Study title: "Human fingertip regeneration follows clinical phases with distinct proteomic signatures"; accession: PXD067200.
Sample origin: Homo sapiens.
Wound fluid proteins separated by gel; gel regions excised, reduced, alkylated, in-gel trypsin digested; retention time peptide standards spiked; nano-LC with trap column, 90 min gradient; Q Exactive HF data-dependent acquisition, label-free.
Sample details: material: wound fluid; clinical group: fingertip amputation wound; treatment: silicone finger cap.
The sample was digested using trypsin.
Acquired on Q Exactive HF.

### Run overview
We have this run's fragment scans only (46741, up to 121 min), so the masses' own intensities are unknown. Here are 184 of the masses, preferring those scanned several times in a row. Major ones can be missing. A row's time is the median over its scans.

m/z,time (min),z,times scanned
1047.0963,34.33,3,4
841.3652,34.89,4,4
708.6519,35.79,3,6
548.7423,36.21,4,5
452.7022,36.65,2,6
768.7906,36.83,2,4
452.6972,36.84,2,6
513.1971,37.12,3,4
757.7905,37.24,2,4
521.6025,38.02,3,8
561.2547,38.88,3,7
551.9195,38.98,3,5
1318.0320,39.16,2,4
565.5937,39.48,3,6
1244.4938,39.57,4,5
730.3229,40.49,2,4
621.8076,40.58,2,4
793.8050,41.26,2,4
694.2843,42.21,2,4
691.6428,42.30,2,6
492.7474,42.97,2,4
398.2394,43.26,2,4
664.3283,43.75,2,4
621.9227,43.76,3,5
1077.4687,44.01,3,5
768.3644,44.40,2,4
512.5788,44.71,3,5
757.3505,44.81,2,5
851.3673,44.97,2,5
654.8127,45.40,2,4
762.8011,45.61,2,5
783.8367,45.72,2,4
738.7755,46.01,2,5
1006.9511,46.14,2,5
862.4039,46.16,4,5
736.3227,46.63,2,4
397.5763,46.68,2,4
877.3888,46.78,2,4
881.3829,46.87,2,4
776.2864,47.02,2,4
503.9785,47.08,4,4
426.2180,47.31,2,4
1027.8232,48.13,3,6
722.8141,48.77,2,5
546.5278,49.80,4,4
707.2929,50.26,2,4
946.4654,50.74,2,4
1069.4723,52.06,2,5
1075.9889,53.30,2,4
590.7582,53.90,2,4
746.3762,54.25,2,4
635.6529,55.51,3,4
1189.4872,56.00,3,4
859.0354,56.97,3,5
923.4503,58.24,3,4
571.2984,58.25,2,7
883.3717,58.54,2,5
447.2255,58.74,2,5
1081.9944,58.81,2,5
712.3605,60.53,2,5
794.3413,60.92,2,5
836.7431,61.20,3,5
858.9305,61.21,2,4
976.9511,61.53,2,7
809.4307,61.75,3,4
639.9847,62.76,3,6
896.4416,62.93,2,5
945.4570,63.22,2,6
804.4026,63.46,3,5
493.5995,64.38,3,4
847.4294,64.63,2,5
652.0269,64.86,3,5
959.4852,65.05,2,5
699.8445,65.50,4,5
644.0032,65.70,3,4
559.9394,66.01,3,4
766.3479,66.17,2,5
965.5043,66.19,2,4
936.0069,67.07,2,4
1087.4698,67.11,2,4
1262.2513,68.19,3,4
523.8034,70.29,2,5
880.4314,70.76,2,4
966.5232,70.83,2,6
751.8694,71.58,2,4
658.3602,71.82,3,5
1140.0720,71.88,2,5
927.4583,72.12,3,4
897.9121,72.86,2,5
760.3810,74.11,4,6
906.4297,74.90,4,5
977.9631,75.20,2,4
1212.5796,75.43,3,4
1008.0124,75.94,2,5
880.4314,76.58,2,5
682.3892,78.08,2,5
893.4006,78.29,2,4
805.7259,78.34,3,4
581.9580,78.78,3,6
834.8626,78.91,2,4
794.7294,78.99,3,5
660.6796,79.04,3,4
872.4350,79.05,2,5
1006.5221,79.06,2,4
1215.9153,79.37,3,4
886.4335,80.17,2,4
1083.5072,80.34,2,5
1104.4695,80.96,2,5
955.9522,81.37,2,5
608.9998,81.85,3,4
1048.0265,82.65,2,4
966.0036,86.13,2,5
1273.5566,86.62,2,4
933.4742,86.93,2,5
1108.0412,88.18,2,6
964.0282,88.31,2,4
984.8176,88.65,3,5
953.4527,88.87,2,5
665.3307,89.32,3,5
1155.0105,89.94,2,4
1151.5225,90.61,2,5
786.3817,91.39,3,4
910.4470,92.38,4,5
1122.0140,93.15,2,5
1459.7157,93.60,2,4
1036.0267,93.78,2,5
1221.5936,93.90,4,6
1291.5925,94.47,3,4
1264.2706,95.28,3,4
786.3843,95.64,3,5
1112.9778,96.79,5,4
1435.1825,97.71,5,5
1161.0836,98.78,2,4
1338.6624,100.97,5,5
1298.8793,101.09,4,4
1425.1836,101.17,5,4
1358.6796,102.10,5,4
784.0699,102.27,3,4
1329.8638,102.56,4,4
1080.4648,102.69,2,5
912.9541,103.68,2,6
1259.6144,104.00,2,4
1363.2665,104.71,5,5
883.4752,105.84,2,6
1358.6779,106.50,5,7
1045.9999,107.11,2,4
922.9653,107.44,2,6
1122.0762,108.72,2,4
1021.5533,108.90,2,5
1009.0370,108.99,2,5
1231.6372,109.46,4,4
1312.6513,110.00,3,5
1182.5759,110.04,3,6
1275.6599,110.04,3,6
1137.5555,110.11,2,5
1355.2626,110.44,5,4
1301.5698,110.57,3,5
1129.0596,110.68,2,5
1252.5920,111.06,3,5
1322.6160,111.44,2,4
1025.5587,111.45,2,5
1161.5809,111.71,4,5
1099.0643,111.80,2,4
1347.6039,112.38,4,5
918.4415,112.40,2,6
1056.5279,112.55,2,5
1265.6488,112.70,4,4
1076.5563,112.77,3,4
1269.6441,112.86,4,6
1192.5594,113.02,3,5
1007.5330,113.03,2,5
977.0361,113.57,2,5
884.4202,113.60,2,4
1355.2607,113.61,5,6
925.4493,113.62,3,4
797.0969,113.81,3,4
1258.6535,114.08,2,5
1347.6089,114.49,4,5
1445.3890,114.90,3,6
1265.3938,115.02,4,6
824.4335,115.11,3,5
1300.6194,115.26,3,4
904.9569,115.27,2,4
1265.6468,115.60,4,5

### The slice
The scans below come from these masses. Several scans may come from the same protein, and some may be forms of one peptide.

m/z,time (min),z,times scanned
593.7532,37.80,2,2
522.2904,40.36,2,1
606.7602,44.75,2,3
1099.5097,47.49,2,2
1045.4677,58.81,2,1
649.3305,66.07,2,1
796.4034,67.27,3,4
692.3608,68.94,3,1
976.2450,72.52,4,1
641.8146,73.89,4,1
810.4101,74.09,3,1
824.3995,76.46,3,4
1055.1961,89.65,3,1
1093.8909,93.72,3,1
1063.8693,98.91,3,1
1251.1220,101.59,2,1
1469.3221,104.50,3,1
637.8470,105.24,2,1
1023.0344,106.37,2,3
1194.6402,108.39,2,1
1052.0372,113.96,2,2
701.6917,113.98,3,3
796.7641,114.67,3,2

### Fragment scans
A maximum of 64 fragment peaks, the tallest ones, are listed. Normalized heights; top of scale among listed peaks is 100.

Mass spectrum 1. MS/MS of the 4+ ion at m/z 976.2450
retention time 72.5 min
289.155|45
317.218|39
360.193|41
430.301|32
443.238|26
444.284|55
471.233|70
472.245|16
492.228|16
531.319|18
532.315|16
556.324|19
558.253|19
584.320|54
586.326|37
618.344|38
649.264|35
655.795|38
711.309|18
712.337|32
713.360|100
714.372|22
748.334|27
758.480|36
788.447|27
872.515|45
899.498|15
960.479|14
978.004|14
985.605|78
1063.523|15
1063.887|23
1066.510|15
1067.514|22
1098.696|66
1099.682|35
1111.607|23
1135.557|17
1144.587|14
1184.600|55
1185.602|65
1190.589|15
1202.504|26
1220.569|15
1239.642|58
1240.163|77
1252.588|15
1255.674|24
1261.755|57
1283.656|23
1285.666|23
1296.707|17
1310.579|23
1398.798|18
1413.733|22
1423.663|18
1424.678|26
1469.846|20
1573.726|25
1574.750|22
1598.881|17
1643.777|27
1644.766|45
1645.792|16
Annotated peaks: 317.22 (y_3); 430.30 (y_4); 443.24 (a_4); 471.23 (b_4); 556.32 (a_5); 584.32 (b_5); 655.80 (b_11++); 711.31 (int PM(ox)SHEL); 712.34 (b_12++); 713.36 (b_6); 758.48 (y_8); 872.52 (y_9); 985.61 (y_10); 1063.52 (y_29+++); 1067.51 (b_28+++); 1098.70 (y_11); 1239.64 (y_23++); 1261.76 (y_12); 1310.58 (b_11); 1398.80 (y_13); 1423.66 (b_12); 1424.68 (b_12 13C); 1469.85 (y_14)
Top hit: SFVHLEPM(ox)SHELPC(cam)GHTQTVQAHYILNGGTLLGLK as its M+1 isotope (85%)
From: Alpha-2-macroglobulin (A2M, P01023)

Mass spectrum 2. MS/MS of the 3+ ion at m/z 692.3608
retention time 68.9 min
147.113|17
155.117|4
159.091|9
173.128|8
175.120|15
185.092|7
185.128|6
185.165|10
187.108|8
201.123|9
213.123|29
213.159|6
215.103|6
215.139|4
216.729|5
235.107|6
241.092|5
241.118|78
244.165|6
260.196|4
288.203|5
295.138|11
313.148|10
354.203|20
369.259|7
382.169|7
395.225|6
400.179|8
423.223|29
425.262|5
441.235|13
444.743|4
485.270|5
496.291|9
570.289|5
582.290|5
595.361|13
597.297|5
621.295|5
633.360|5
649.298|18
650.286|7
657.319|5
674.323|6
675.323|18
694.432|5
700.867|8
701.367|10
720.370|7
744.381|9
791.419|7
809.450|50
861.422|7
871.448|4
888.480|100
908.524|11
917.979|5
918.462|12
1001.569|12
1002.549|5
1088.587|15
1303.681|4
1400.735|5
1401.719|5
Annotated peaks: 173.13 (int LS-CO); 175.12 (y_1); 185.09 (int SP); 201.12 (int LS); 213.12 (a_2); 235.11 (int SF); 241.12 (b_2); 288.20 (y_2); 295.14 (int PSQ-H2O); 313.15 (int PSQ); 354.20 (b_3); 400.18 (int SPSQ); 423.22 (b_4-H2O); 425.26 (y_3); 441.24 (b_4); 444.74 (y_8++); 496.29 (y_4); 570.29 (b_5-H2O); 633.36 (y_5); 657.32 (b_6-H2O); 675.32 (b_6); 700.87 (y_13++); 701.37 (y_13++ 13C); 744.38 (y_14++); 791.42 (y_7); 871.45 (y_8-NH3); 888.48 (y_8); 917.98 (y_17++); 1001.57 (y_9); 1088.59 (y_10); 1303.68 (y_12); 1400.74 (y_13)
Top hit: (+26)-VDLSFSPSQSLPASHAHLR (85%)
From: Alpha-2-macroglobulin (A2M, P01023)

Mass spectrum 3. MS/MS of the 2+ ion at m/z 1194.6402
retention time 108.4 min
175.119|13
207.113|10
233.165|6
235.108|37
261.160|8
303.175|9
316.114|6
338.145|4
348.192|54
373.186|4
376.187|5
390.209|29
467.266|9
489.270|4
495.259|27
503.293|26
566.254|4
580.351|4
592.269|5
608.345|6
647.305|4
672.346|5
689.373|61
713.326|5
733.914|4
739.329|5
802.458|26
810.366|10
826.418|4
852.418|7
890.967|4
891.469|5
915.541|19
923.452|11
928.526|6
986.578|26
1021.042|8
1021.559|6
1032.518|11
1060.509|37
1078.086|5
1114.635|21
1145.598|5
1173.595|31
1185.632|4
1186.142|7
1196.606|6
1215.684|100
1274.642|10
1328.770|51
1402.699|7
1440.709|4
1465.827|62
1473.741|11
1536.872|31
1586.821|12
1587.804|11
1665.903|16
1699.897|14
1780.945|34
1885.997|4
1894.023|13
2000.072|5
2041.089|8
Annotated peaks: 175.12 (y_1); 207.11 (a_2); 233.17 (int IF-CO); 235.11 (b_2); 261.16 (int IF); 303.18 (y_2); 316.11 (int DEA); 338.15 (int EAH); 348.19 (b_3); 373.19 (y_3-NH3); 376.19 (int FID); 390.21 (y_3); 467.27 (a_4); 489.27 (int IFID); 495.26 (b_4); 503.29 (y_4); 580.35 (a_5); 608.35 (b_5); 672.35 (y_5-NH3); 689.37 (y_5); 802.46 (y_6); 852.42 (b_7); 890.97 (y_15++); 891.47 (y_15++ 13C); 915.54 (y_7); 923.45 (b_8); 986.58 (y_8); 1021.04 (y_17++); 1032.52 (a_9); 1060.51 (b_9); 1114.64 (y_9); 1145.60 (a_10); 1173.60 (b_10); 1185.63 (p-H2O++); 1186.14 (p-H2O++ 13C); 1215.68 (y_10); 1274.64 (b_11); 1328.77 (y_11); 1402.70 (b_12); 1465.83 (y_12); 1473.74 (b_13); 1536.87 (y_13); 1586.82 (b_14); 1665.90 (y_14); 1699.90 (b_15); 1780.95 (y_15); 1886.00 (b_16); 1894.02 (y_16); 2041.09 (y_17)
Top hit: AYIFIDEAHITQALIWLSQR (99%)
From: Alpha-2-macroglobulin (A2M, P01023)

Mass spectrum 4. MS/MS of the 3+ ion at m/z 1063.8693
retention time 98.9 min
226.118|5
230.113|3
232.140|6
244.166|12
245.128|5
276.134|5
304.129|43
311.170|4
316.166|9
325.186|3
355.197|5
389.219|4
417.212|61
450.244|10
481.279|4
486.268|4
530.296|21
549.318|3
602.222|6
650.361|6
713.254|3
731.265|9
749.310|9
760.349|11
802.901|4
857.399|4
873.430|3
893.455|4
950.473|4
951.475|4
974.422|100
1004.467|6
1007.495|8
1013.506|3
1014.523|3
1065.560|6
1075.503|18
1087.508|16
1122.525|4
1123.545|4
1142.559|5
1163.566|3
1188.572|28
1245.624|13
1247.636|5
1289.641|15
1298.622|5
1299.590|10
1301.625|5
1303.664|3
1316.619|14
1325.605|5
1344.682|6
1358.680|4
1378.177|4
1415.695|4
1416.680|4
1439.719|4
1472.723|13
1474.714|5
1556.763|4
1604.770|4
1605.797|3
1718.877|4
Annotated peaks: 226.12 (int PQ); 230.11 (int QT); 244.17 (y_2); 245.13 (int FP); 276.13 (a_2); 304.13 (b_2); 316.17 (int PFA); 355.20 (y_3-H2O); 389.22 (a_3); 417.21 (b_3); 486.27 (int PFALG); 530.30 (b_4); 602.22 (int PQTC(cam)D); 731.27 (int PQTC(cam)DE); 749.31 (y_6); 760.35 (int PEKEEF); 802.90 (b_13++); 893.46 (y_16-H2O++); 974.42 (y_8); 1087.51 (y_9); 1142.56 (b_9); 1188.57 (y_10); 1289.64 (b_10); 1298.62 (y_11-H2O); 1299.59 (y_11-NH3); 1316.62 (y_11); 1378.18 (y_24-H2O++); 1415.70 (y_12); 1472.72 (y_13); 1604.77 (b_13)
Top hit: (+26)-YNILPEKEEFPFALGVQTLPQTC(cam)DEPK (90%)
From: Alpha-2-macroglobulin (A2M, P01023)

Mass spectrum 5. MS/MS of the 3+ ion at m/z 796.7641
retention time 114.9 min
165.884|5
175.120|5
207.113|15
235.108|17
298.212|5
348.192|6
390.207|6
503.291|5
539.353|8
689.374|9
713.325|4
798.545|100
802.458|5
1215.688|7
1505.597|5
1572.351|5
The same neutral mass as scan 3, in a different charge state, but 7 min later. The peaks in common include scan 3's b_2, b_3, y_1, y_3, y_4, y_5, y_6 and y_10.
Annotated peaks: 175.12 (y_1); 207.11 (a_2); 235.11 (b_2); 298.21 (int ALI); 348.19 (b_3); 390.21 (y_3); 503.29 (y_4); 689.37 (y_5); 802.46 (y_6); 1215.69 (y_10)
Top hit: AYIFIDEAHITQALIWLSQR (90%)
From: Alpha-2-macroglobulin (A2M, P01023)

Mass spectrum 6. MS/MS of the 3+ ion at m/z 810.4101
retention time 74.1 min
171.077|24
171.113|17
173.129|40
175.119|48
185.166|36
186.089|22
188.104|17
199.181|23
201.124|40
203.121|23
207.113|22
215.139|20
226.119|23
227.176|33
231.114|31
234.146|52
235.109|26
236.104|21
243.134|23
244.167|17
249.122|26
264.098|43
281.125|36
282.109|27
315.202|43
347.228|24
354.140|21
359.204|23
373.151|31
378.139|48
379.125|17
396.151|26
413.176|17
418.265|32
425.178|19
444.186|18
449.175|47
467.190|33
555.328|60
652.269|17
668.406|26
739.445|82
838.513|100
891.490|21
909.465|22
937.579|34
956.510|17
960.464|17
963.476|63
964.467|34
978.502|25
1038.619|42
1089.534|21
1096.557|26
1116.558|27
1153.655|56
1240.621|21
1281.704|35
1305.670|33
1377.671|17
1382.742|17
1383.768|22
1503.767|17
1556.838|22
Annotated peaks: 171.08 (b_1); 171.11 (int VA); 186.09 (int NA); 201.12 (y_4-NH3++); 207.11 (int FS-CO); 234.15 (y_2); 235.11 (int FS); 281.13 (b_2-H2O); 282.11 (b_2-NH3); 347.23 (y_3); 396.15 (b_3-NH3); 413.18 (b_3); 418.27 (y_4); 467.19 (b_4-NH3); 555.33 (y_5); 652.27 (b_6-NH3); 668.41 (y_6); 739.45 (y_7); 838.51 (y_8); 909.47 (y_18++); 937.58 (y_9); 1038.62 (y_10); 1089.53 (b_21-H2O++); 1153.66 (y_11); 1281.70 (y_12); 1382.74 (y_13); 1556.84 (y_15)
Top hit: (ac)-QQNAQGGFSSTQDTVVALHALSK (80%)
From: Alpha-2-macroglobulin (A2M, P01023), if the peptide is right

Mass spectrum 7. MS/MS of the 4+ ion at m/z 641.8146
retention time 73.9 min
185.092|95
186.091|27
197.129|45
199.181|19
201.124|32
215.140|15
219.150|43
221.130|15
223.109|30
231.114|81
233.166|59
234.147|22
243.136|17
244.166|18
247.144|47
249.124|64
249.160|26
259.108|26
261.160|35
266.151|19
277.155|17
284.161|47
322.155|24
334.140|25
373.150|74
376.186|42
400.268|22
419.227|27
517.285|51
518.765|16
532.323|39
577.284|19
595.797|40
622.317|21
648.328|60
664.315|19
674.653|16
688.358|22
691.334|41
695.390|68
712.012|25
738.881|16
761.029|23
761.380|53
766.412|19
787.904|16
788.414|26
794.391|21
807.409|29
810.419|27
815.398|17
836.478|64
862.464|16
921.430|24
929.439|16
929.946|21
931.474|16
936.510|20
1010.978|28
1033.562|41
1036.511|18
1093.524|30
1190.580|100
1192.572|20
Annotated peaks: 185.09 (b_2); 266.15 (b_3-H2O); 284.16 (b_3); 518.77 (y_8++); 532.32 (y_4); 595.80 (y_10++); 688.36 (y_12++); 695.39 (y_5); 712.01 (y_18+++); 738.88 (y_13++); 761.03 (y_19+++); 807.41 (y_14++); 810.42 (y_6); 921.43 (y_7-H2O); 929.44 (y_16++); 929.95 (y_16++ 13C); 1010.98 (y_17++); 1036.51 (y_8); 1093.52 (y_9); 1190.58 (y_10)
Top hit: SPVFLYEDHTGKPGPEDYPLFR (99%)
From: Collagen alpha-1(V) chain (COL5A1, P20908)

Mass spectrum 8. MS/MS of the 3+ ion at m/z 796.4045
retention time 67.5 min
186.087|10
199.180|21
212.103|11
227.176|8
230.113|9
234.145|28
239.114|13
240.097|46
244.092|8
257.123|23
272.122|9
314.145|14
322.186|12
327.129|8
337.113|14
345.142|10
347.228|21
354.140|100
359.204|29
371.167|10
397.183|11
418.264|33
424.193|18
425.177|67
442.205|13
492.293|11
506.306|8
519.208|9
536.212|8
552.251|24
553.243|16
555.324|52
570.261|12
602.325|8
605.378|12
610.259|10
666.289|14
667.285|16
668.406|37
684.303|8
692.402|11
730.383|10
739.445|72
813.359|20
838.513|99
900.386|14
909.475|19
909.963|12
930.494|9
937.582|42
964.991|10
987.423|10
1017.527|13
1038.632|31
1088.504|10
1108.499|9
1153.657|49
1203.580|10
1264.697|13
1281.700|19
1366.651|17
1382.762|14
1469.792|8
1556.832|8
Annotated peaks: 186.09 (int NA); 212.10 (int TQ-H2O); 230.11 (int TQ); 234.15 (y_2); 239.11 (b_2-H2O); 240.10 (b_2-NH3); 244.09 (int QD); 257.12 (b_2); 314.15 (int QNA); 322.19 (int ALH); 327.13 (int TQD-H2O); 345.14 (int TQD); 347.23 (y_3); 354.14 (b_3-NH3); 371.17 (b_3); 418.26 (y_4); 424.19 (b_4-H2O); 425.18 (b_4-NH3); 442.21 (b_4); 552.25 (b_5-H2O); 553.24 (b_5-NH3); 555.32 (y_5); 570.26 (b_5); 610.26 (b_6-NH3); 666.29 (b_7-H2O); 667.29 (b_7-NH3); 668.41 (y_6); 684.30 (b_7); 739.45 (y_7); 813.36 (b_8-H2O); 838.51 (y_8); 900.39 (b_9-H2O); 909.48 (y_18++); 937.58 (y_9); 964.99 (y_19-NH3++); 987.42 (b_10-H2O); 1038.63 (y_10); 1153.66 (y_11); 1264.70 (y_12-NH3); 1281.70 (y_12); 1382.76 (y_13); 1469.79 (y_14); 1556.83 (y_15)
Top hit: QQNAQGGFSSTQDTVVALHALSK (99%)
From: Alpha-2-macroglobulin (A2M, P01023)

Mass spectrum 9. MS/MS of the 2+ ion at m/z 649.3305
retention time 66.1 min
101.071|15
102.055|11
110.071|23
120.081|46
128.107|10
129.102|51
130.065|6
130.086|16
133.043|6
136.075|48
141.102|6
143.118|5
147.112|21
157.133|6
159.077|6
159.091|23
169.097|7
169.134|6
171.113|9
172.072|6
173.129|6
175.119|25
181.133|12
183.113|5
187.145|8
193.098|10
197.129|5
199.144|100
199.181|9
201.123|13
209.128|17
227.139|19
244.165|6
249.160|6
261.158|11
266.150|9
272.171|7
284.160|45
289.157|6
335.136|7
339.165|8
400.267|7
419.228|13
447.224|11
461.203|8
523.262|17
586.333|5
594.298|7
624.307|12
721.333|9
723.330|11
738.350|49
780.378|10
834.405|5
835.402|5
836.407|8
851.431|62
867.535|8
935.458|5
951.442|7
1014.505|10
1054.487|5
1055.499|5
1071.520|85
Annotated peaks: 101.07 (imm Q); 136.08 (imm Y); 143.12 (int IG-CO); 159.08 (int TG); 171.11 (int IG); 175.12 (y_1); 199.14 (a_2); 209.13 (b_2-H2O); 227.14 (b_2); 266.15 (b_3-H2O); 284.16 (b_3); 419.23 (a_4); 447.22 (b_4); 523.26 (y_4); 624.31 (y_5); 721.33 (y_6-NH3); 738.35 (y_6); 834.41 (y_7-NH3); 835.40 (y_7-NH3 13C); 851.43 (y_7); 1014.51 (y_8); 1054.49 (y_9-NH3); 1055.50 (y_9-NH3 13C); 1071.52 (y_9)
Top hit: (ac)-AIGYLNTGYQR (75%)
From: Alpha-2-macroglobulin (A2M, P01023), if the peptide is right

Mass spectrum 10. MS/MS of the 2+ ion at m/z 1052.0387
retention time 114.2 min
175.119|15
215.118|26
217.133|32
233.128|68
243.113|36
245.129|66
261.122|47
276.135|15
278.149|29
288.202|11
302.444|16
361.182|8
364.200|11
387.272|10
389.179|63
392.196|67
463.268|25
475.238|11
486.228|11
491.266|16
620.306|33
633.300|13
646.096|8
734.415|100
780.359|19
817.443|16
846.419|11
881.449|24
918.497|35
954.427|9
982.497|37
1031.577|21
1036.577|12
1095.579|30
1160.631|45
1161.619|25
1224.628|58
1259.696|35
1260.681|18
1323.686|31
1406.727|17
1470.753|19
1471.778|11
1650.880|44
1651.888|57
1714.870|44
Annotated peaks: 175.12 (y_1); 217.13 (int PF-CO); 233.13 (a_2); 243.11 (b_2-H2O); 245.13 (int PF); 261.12 (b_2); 276.14 (int FQ); 288.20 (y_2); 361.18 (a_3); 387.27 (y_3); 389.18 (b_3); 392.20 (int PFF); 486.23 (b_4); 491.27 (int PFFV); 620.31 (int PFFVE); 633.30 (b_5); 734.42 (y_6); 780.36 (b_6); 881.45 (y_7); 918.50 (y_8-CH4SO); 982.50 (y_8); 1031.58 (y_9-CH4SO); 1095.58 (y_9); 1160.63 (y_10-CH4SO); 1224.63 (y_10); 1259.70 (y_11-CH4SO); 1323.69 (y_11); 1470.75 (y_12); 1650.88 (y_14-CH4SO); 1651.89 (y_14-CH4SO 13C); 1714.87 (y_14)
Top hit: (ac)-AFQPFFVELTM(ox)PYSVIR (90%)
From: Alpha-2-macroglobulin (A2M, P01023) (or a close relative)

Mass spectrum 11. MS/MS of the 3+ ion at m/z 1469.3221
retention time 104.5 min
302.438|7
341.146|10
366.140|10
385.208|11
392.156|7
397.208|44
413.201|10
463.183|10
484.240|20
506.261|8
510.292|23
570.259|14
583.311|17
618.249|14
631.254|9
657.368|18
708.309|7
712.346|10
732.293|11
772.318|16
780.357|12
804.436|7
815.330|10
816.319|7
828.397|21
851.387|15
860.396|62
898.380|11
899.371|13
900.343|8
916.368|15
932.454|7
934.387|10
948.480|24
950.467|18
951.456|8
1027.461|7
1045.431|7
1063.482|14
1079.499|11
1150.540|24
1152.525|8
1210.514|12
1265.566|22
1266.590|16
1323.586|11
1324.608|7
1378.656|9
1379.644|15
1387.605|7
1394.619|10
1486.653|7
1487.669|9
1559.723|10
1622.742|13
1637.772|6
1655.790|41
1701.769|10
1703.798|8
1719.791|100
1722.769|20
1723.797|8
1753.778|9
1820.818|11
Annotated peaks: 341.15 (int PEN); 392.16 (int NNY); 397.21 (y_3); 413.20 (int PSDI); 463.18 (int YPSD); 484.24 (int PSDIA); 510.29 (y_4); 570.26 (int PPM(ox)LD); 583.31 (int PSDIAV); 618.25 (int PENNY); 657.37 (y_5); 732.29 (int PENNYN); 780.36 (b_7); 804.44 (y_6); 828.40 (y_15-CH4SO++); 851.39 (b_8); 860.40 (y_15++); 932.45 (b_9-H2O); 948.48 (y_8); 950.47 (b_9); 1079.50 (b_10); 1150.54 (y_10); 1265.57 (b_11); 1378.66 (y_12); 1394.62 (b_12); 1622.74 (y_14); 1655.79 (y_15-CH4SO); 1701.77 (y_15-H2O); 1719.79 (y_15); 1753.78 (b_16); 1820.82 (y_16)
Top hit: GFYPSDIAVEWESSGQPENNYNTTPPM(ox)LDSDGSFFLYSK (90%)
From: Immunoglobulin heavy constant gamma 3 (IGHG3, P01860)

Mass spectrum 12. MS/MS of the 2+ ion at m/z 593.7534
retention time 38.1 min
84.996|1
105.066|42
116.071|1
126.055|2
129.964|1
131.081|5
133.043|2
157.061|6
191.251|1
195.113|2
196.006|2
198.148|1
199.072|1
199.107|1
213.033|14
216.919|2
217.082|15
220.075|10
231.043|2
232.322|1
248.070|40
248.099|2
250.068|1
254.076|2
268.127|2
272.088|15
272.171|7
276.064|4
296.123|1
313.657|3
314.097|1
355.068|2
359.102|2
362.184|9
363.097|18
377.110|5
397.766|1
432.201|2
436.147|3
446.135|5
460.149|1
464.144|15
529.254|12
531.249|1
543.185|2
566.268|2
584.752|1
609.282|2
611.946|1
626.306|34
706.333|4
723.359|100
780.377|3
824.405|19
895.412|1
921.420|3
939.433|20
Annotated peaks: 133.04 (imm C(cam)); 195.11 (int PP); 199.07 (int DT-H2O); 199.11 (int TP); 217.08 (int DT); 220.08 (a_2); 248.07 (b_2); 272.17 (y_2); 276.06 (int C(cam)D); 313.66 (y_5++); 359.10 (int C(cam)DT-H2O); 362.18 (y_6++); 363.10 (b_3); 377.11 (int C(cam)DT); 432.20 (y_3); 436.15 (a_4); 446.14 (b_4-H2O); 464.14 (b_4); 529.25 (y_4); 543.19 (b_5-H2O); 584.75 (p-H2O++); 609.28 (y_5-NH3); 626.31 (y_5); 706.33 (y_6-NH3); 723.36 (y_6); 824.41 (y_7); 921.42 (y_8-H2O); 939.43 (y_8)
Top hit: SC(cam)DTPPPC(cam)PR (99%)
From: Immunoglobulin heavy constant gamma 3 (IGHG3, P01860)

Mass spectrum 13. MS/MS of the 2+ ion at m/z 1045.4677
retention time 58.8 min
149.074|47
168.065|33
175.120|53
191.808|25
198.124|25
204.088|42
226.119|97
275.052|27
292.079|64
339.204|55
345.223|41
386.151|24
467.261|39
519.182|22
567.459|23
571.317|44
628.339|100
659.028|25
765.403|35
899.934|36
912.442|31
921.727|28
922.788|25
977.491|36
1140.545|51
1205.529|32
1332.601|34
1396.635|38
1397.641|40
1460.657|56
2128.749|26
Annotated peaks: 175.12 (y_1); 292.08 (b_2); 339.20 (int PQL); 345.22 (y_3); 386.15 (int C(cam)PQ); 467.26 (int PQLQ); 571.32 (y_5); 628.34 (y_6); 765.40 (y_7); 899.93 (y_15++); 912.44 (y_8); 1140.55 (y_10-CH4SO); 1332.60 (y_11); 1460.66 (y_12)
Top hit: MC(cam)PQLQQYEM(ox)HGPEGLR (99%)
From: Alpha-2-macroglobulin (A2M, P01023)

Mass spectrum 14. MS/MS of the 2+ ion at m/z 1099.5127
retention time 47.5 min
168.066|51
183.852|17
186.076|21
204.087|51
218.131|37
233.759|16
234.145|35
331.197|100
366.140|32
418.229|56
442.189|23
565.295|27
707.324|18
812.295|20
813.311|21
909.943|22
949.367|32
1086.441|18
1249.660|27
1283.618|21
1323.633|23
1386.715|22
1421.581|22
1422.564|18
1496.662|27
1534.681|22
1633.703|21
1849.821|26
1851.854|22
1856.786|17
Annotated peaks: 234.15 (y_2); 331.20 (y_3); 418.23 (y_4); 565.30 (y_5); 812.30 (b_7); 949.37 (b_8); 1086.44 (b_9); 1249.66 (y_11); 1386.72 (y_12); 1421.58 (b_12); 1534.68 (b_13); 1633.70 (b_14); 1849.82 (b_16-H2O)
Top hit: SEEHEEAHHTAYLVFSPSK (99%)
From: Alpha-2-macroglobulin (A2M, P01023)

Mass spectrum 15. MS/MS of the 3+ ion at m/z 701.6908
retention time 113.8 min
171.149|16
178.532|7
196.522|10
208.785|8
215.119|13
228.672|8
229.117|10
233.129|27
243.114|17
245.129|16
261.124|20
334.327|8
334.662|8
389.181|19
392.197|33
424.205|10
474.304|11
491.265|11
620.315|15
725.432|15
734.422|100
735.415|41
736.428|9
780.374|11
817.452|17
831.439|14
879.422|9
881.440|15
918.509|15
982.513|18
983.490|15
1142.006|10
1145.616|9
Annotated peaks: 229.12 (int VE); 233.13 (a_2); 243.11 (b_2-H2O); 245.13 (int PF); 261.12 (b_2); 389.18 (b_3); 392.20 (int PFF); 474.30 (y_4); 491.27 (int PFFV); 734.42 (y_6); 780.37 (b_6); 817.45 (y_7-CH4SO); 918.51 (y_8-CH4SO); 982.51 (y_8)
Top hit: (ac)-AFQPFFVELTM(ox)PYSVIR (40%)
From: Alpha-2-macroglobulin (A2M, P01023) (or a close relative), if the peptide is right

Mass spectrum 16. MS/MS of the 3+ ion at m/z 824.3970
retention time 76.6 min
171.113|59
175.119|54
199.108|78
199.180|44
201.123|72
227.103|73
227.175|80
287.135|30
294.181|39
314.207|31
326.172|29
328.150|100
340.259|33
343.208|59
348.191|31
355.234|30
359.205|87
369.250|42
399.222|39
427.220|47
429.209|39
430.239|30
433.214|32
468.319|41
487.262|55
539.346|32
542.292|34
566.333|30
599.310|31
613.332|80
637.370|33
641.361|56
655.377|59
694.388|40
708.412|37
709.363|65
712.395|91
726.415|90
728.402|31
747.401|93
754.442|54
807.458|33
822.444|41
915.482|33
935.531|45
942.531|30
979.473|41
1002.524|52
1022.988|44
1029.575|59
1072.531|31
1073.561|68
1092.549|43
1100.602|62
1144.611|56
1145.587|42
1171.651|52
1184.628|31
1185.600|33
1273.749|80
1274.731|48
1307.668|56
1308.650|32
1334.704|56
Annotated peaks: 171.11 (a_2); 199.11 (b_2); 294.18 (y_2); 328.15 (b_3); 399.22 (a_4); 427.22 (b_4); 747.40 (y_6); 1022.99 (y_17++); 1072.53 (y_18++)
Top hit: TPEVTC(cam)VVVDVSH(cam)EDPEVQFK (25%)
From: Immunoglobulin heavy constant gamma 3 (IGHG3, P01860), if the peptide is right

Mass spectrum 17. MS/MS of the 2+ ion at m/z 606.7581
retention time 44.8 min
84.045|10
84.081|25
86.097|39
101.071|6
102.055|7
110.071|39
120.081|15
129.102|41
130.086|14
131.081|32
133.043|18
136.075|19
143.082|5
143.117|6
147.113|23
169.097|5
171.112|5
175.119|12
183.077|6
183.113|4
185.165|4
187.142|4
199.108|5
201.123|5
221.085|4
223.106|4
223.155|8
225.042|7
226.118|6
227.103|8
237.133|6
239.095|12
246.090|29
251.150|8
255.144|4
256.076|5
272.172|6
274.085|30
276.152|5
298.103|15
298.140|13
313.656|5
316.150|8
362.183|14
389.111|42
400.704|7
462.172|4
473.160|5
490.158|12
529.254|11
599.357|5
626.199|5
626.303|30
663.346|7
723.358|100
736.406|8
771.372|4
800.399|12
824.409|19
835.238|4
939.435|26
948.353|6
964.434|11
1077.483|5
Compared with scan 12, this peptide measures about 26.01 Da heavier. Shared peaks include scan 12's y_2, y_4, y_5, y_5++, y_6, y_6++, y_7 and y_8. Shifted by that mass: that scan's b_2 to 274.09, b_3 to 389.11, b_4 to 490.16.
Annotated peaks: 133.04 (imm C(cam)); 175.12 (y_1); 246.09 (a_2); 255.14 (y_2-NH3); 256.08 (b_2-H2O); 272.17 (y_2); 274.09 (b_2); 313.66 (y_5++); 362.18 (y_6++); 389.11 (b_3); 490.16 (b_4); 529.25 (y_4); 626.30 (y_5); 723.36 (y_6); 824.41 (y_7); 939.44 (y_8)
Top hit: (+26)-SC(cam)DTPPPC(cam)PR (90%)
From: Immunoglobulin heavy constant gamma 3 (IGHG3, P01860)

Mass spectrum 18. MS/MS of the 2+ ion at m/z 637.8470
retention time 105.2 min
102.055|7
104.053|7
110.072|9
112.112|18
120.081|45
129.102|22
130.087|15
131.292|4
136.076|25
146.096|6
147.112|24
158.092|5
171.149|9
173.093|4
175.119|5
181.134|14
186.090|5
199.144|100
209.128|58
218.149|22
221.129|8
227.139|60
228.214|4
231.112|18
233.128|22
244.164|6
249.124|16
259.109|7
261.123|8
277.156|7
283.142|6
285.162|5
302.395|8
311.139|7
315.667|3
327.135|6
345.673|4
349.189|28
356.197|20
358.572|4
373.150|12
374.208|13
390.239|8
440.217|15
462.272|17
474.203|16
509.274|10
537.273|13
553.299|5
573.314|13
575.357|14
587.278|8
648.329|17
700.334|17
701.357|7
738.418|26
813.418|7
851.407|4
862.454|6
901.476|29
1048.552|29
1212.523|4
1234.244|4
Annotated peaks: 104.05 (imm M); 112.11 (a_1); 120.08 (imm F); 129.10 (y_1-H2O); 130.09 (y_1-NH3); 136.08 (imm Y); 147.11 (y_1); 199.14 (a_2); 209.13 (b_2-H2O); 218.15 (y_2); 227.14 (b_2); 277.16 (int YL); 283.14 (int FY-CO); 311.14 (int FY); 327.14 (int YY); 349.19 (y_3); 356.20 (b_3-H2O); 374.21 (b_3); 390.24 (int YLI); 440.22 (int YYL); 462.27 (y_4); 474.20 (int FYY); 509.27 (a_4); 537.27 (b_4); 553.30 (int YYLI); 575.36 (y_5); 700.33 (b_5); 738.42 (y_6); 813.42 (b_6); 901.48 (y_7); 1048.55 (y_8)
Top hit: (+26)-LSFYYLIMAK (90%)
From: Alpha-2-macroglobulin (A2M, P01023)

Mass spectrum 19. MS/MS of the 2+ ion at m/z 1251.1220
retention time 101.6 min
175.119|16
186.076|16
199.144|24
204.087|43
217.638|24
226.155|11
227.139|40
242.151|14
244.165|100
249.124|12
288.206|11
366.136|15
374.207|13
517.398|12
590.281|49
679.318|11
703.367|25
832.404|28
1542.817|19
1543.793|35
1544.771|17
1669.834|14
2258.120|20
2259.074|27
Annotated peaks: 199.14 (a_2); 226.16 (y_2-H2O); 227.14 (b_2); 244.17 (y_2); 249.12 (int FT); 374.21 (b_3); 590.28 (b_5); 703.37 (b_6); 832.40 (b_7); 1669.83 (y_15)
Top hit: (+26)-SLFTDLEAENDVLHC(cam)VAFAVPK (40%)
From: Alpha-2-macroglobulin (A2M, P01023), if the peptide is right

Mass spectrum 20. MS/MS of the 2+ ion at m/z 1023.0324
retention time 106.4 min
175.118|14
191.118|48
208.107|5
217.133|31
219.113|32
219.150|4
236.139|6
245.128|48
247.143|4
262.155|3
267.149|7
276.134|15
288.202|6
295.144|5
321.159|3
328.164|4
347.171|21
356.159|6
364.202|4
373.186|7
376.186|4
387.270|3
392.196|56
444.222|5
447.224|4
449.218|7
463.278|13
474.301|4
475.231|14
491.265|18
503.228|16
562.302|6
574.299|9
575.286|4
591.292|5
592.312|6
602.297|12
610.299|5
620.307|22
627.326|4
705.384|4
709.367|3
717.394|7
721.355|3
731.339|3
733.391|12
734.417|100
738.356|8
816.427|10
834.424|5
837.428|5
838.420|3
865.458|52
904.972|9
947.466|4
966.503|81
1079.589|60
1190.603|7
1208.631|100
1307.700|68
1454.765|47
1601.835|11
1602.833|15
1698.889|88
Compared with scan 10, this peptide measures about 58.01 Da lighter. Shared peaks include that scan's y_1, y_2, y_3 and y_6.
Annotated peaks: 175.12 (y_1); 191.12 (a_2); 217.13 (int PF-CO); 219.11 (b_2); 219.15 (int FV-CO); 245.13 (int PF); 247.14 (int FV); 267.15 (int FF-CO); 276.13 (int FQ); 288.20 (y_2); 295.14 (int FF); 347.17 (b_3); 373.19 (int FQP); 376.19 (int FVE); 387.27 (y_3); 392.20 (int PFF); 444.22 (b_4); 447.22 (int PYSV); 474.30 (y_4); 491.27 (int PFFV); 591.29 (b_5); 620.31 (int PFFVE); 717.39 (y_6-NH3); 733.39 (int PFFVEL); 734.42 (y_6); 738.36 (b_6); 837.43 (b_7); 865.46 (y_7); 904.97 (y_15-H2O++); 966.50 (y_8); 1079.59 (y_9); 1208.63 (y_10); 1307.70 (y_11); 1454.77 (y_12); 1601.84 (y_13); 1602.83 (y_13 13C); 1698.89 (y_14)
Top hit: AFQPFFVELTMPYSVIR (99%)
From: Alpha-2-macroglobulin (A2M, P01023) (or a close relative)

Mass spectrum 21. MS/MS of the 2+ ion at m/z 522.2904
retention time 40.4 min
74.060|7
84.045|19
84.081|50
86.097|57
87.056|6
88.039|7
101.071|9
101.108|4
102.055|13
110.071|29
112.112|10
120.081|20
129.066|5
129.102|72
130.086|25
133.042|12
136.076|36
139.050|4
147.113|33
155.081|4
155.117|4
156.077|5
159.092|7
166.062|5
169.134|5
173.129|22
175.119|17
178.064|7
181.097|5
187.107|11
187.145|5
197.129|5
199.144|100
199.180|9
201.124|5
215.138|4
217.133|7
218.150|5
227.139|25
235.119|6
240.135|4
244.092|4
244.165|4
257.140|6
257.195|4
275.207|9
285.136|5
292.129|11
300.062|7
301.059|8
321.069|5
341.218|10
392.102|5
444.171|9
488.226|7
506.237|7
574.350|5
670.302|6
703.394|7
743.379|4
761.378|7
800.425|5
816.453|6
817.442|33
Annotated peaks: 84.05 (imm E-H2O); 84.08 (imm K-NH3); 86.10 (imm L/I); 87.06 (imm N); 101.11 (imm K); 102.06 (imm E); 129.10 (y_1-H2O); 130.09 (y_1-NH3); 147.11 (y_1); 199.14 (a_2); 227.14 (b_2); 257.20 (y_2-H2O); 275.21 (y_2); 444.17 (int NEEA); 574.35 (y_5); 670.30 (b_6); 703.39 (y_6); 800.43 (y_7-NH3); 817.44 (y_7)
Top hit: (+26)-SLNEEAVKK (75%)
From: Alpha-2-macroglobulin (A2M, P01023), if the peptide is right

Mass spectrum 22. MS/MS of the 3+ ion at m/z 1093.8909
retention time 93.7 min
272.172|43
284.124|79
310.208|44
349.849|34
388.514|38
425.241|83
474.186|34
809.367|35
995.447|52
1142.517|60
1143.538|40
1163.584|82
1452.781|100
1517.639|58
Annotated peaks: 425.24 (b_4-H2O); 995.45 (y_9); 1142.52 (y_10); 1452.78 (b_13); 1517.64 (y_13)
Top hit: TVLEIDTPKVEQVPIVDIM(ox)FNDFGEASQK as its M+1 isotope (60%)
From: Collagen alpha-1(V) chain (COL5A1, P20908), if the peptide is right

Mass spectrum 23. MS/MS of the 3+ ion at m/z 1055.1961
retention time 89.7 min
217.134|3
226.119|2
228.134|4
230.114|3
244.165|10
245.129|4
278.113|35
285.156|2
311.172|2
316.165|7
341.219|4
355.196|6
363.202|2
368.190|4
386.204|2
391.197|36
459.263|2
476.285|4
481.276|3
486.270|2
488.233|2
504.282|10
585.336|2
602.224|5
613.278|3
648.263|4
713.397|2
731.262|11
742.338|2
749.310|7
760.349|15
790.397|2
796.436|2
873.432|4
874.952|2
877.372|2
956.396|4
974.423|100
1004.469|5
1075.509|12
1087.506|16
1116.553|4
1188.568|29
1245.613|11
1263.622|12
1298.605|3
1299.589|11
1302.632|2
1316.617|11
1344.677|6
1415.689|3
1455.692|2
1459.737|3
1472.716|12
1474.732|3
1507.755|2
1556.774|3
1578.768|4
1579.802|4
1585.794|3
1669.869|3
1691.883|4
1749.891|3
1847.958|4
Compared with scan 4, this peptide measures about 26.02 Da lighter. The peaks in common include that scan's y_2, y_6, y_8, y_9, y_10, y_11, y_12 and y_13. Moved by the same mass: scan 4's b_2 to 278.11, b_3 to 391.20, b_4 to 504.28, b_9 to 1116.55, b_10 to 1263.62.
Annotated peaks: 217.13 (int FP-CO); 226.12 (int PQ); 228.13 (int NI); 230.11 (int QT); 244.17 (y_2); 245.13 (int FP); 278.11 (b_2); 285.16 (int GVQ); 316.17 (int PFA); 341.22 (int NIL); 355.20 (y_3-H2O); 363.20 (a_3); 386.20 (int GVQT); 391.20 (b_3); 476.29 (a_4); 486.27 (b_4-H2O); 488.23 (y_4); 504.28 (b_4); 585.34 (int PFALGV); 602.22 (int PQTC(cam)D); 613.28 (int PEKEE); 648.26 (y_5); 731.26 (int PQTC(cam)DE); 749.31 (y_6); 760.35 (int PEKEEF); 874.95 (b_15++); 877.37 (y_7); 956.40 (y_8-H2O); 974.42 (y_8); 1087.51 (y_9); 1116.55 (b_9); 1188.57 (y_10); 1245.61 (b_10-H2O); 1263.62 (b_10); 1298.61 (y_11-H2O); 1299.59 (y_11-NH3); 1316.62 (y_11); 1415.69 (y_12); 1455.69 (y_13-NH3); 1472.72 (y_13); 1507.76 (b_12); 1578.77 (b_13); 1585.79 (y_14); 1691.88 (b_14); 1847.96 (b_16)
Top hit: YNILPEKEEFPFALGVQTLPQTC(cam)DEPK (99%)
From: Alpha-2-macroglobulin (A2M, P01023)

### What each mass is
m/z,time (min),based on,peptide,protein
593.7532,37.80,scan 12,SC(cam)DTPPPC(cam)PR,IGHG3
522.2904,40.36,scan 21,(+26)-SLNEEAVKK (uncertain),"A2M, if the peptide is right"
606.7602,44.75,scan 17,(+26)-SC(cam)DTPPPC(cam)PR,IGHG3
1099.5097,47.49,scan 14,SEEHEEAHHTAYLVFSPSK,A2M
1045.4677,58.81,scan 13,MC(cam)PQLQQYEM(ox)HGPEGLR,A2M
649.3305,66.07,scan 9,(ac)-AIGYLNTGYQR (uncertain),"A2M, if the peptide is right"
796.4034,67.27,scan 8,QQNAQGGFSSTQDTVVALHALSK,A2M
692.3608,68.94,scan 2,(+26)-VDLSFSPSQSLPASHAHLR,A2M
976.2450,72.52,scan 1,SFVHLEPM(ox)SHELPC(cam)GHTQTVQAHYILNGGTLLGLK as its M+1 isotope,A2M
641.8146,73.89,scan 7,SPVFLYEDHTGKPGPEDYPLFR,COL5A1
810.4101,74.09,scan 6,(ac)-QQNAQGGFSSTQDTVVALHALSK (uncertain),"A2M, if the peptide is right"
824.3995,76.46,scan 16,TPEVTC(cam)VVVDVSH(cam)EDPEVQFK (only a guess),"IGHG3, if the peptide is right"
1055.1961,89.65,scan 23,YNILPEKEEFPFALGVQTLPQTC(cam)DEPK,A2M
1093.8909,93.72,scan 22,TVLEIDTPKVEQVPIVDIM(ox)FNDFGEASQK as its M+1 isotope (uncertain),"COL5A1, if the peptide is right"
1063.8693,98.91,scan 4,(+26)-YNILPEKEEFPFALGVQTLPQTC(cam)DEPK,A2M
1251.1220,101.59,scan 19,(+26)-SLFTDLEAENDVLHC(cam)VAFAVPK (only a guess),"A2M, if the peptide is right"
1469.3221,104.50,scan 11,GFYPSDIAVEWESSGQPENNYNTTPPM(ox)LDSDGSFFLYSK,IGHG3
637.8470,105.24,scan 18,(+26)-LSFYYLIMAK,A2M
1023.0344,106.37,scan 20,AFQPFFVELTMPYSVIR,A2M (or a close relative)
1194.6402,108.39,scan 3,AYIFIDEAHITQALIWLSQR,A2M
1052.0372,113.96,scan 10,(ac)-AFQPFFVELTM(ox)PYSVIR,A2M (or a close relative)
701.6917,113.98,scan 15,(ac)-AFQPFFVELTM(ox)PYSVIR (only a guess),"A2M (or a close relative), if the peptide is right"
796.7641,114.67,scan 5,AYIFIDEAHITQALIWLSQR,A2M

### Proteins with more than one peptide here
- Scans 1, 2, 3, 4, 5, 8, 10, 13, 14, 18, 20 and 23: 9 peptides of Alpha-2-macroglobulin (A2M, P01023). These scans cover residues 438-491, 493-502, 568-586, 688-704, 788-804, 1054-1073, 1241-1263 and 1330-1356 of its 1474 residues. 1 of the peptides could also come from a close relative. Scans 6, 9, 15, 19 and 21 may belong here too.
- Scans 11, 12 and 17: 2 peptides of Immunoglobulin heavy constant gamma 3 (IGHG3, P01860). These scans cover residues 119-128 and 301-339 of its 446 residues. Scan 16 may belong here too.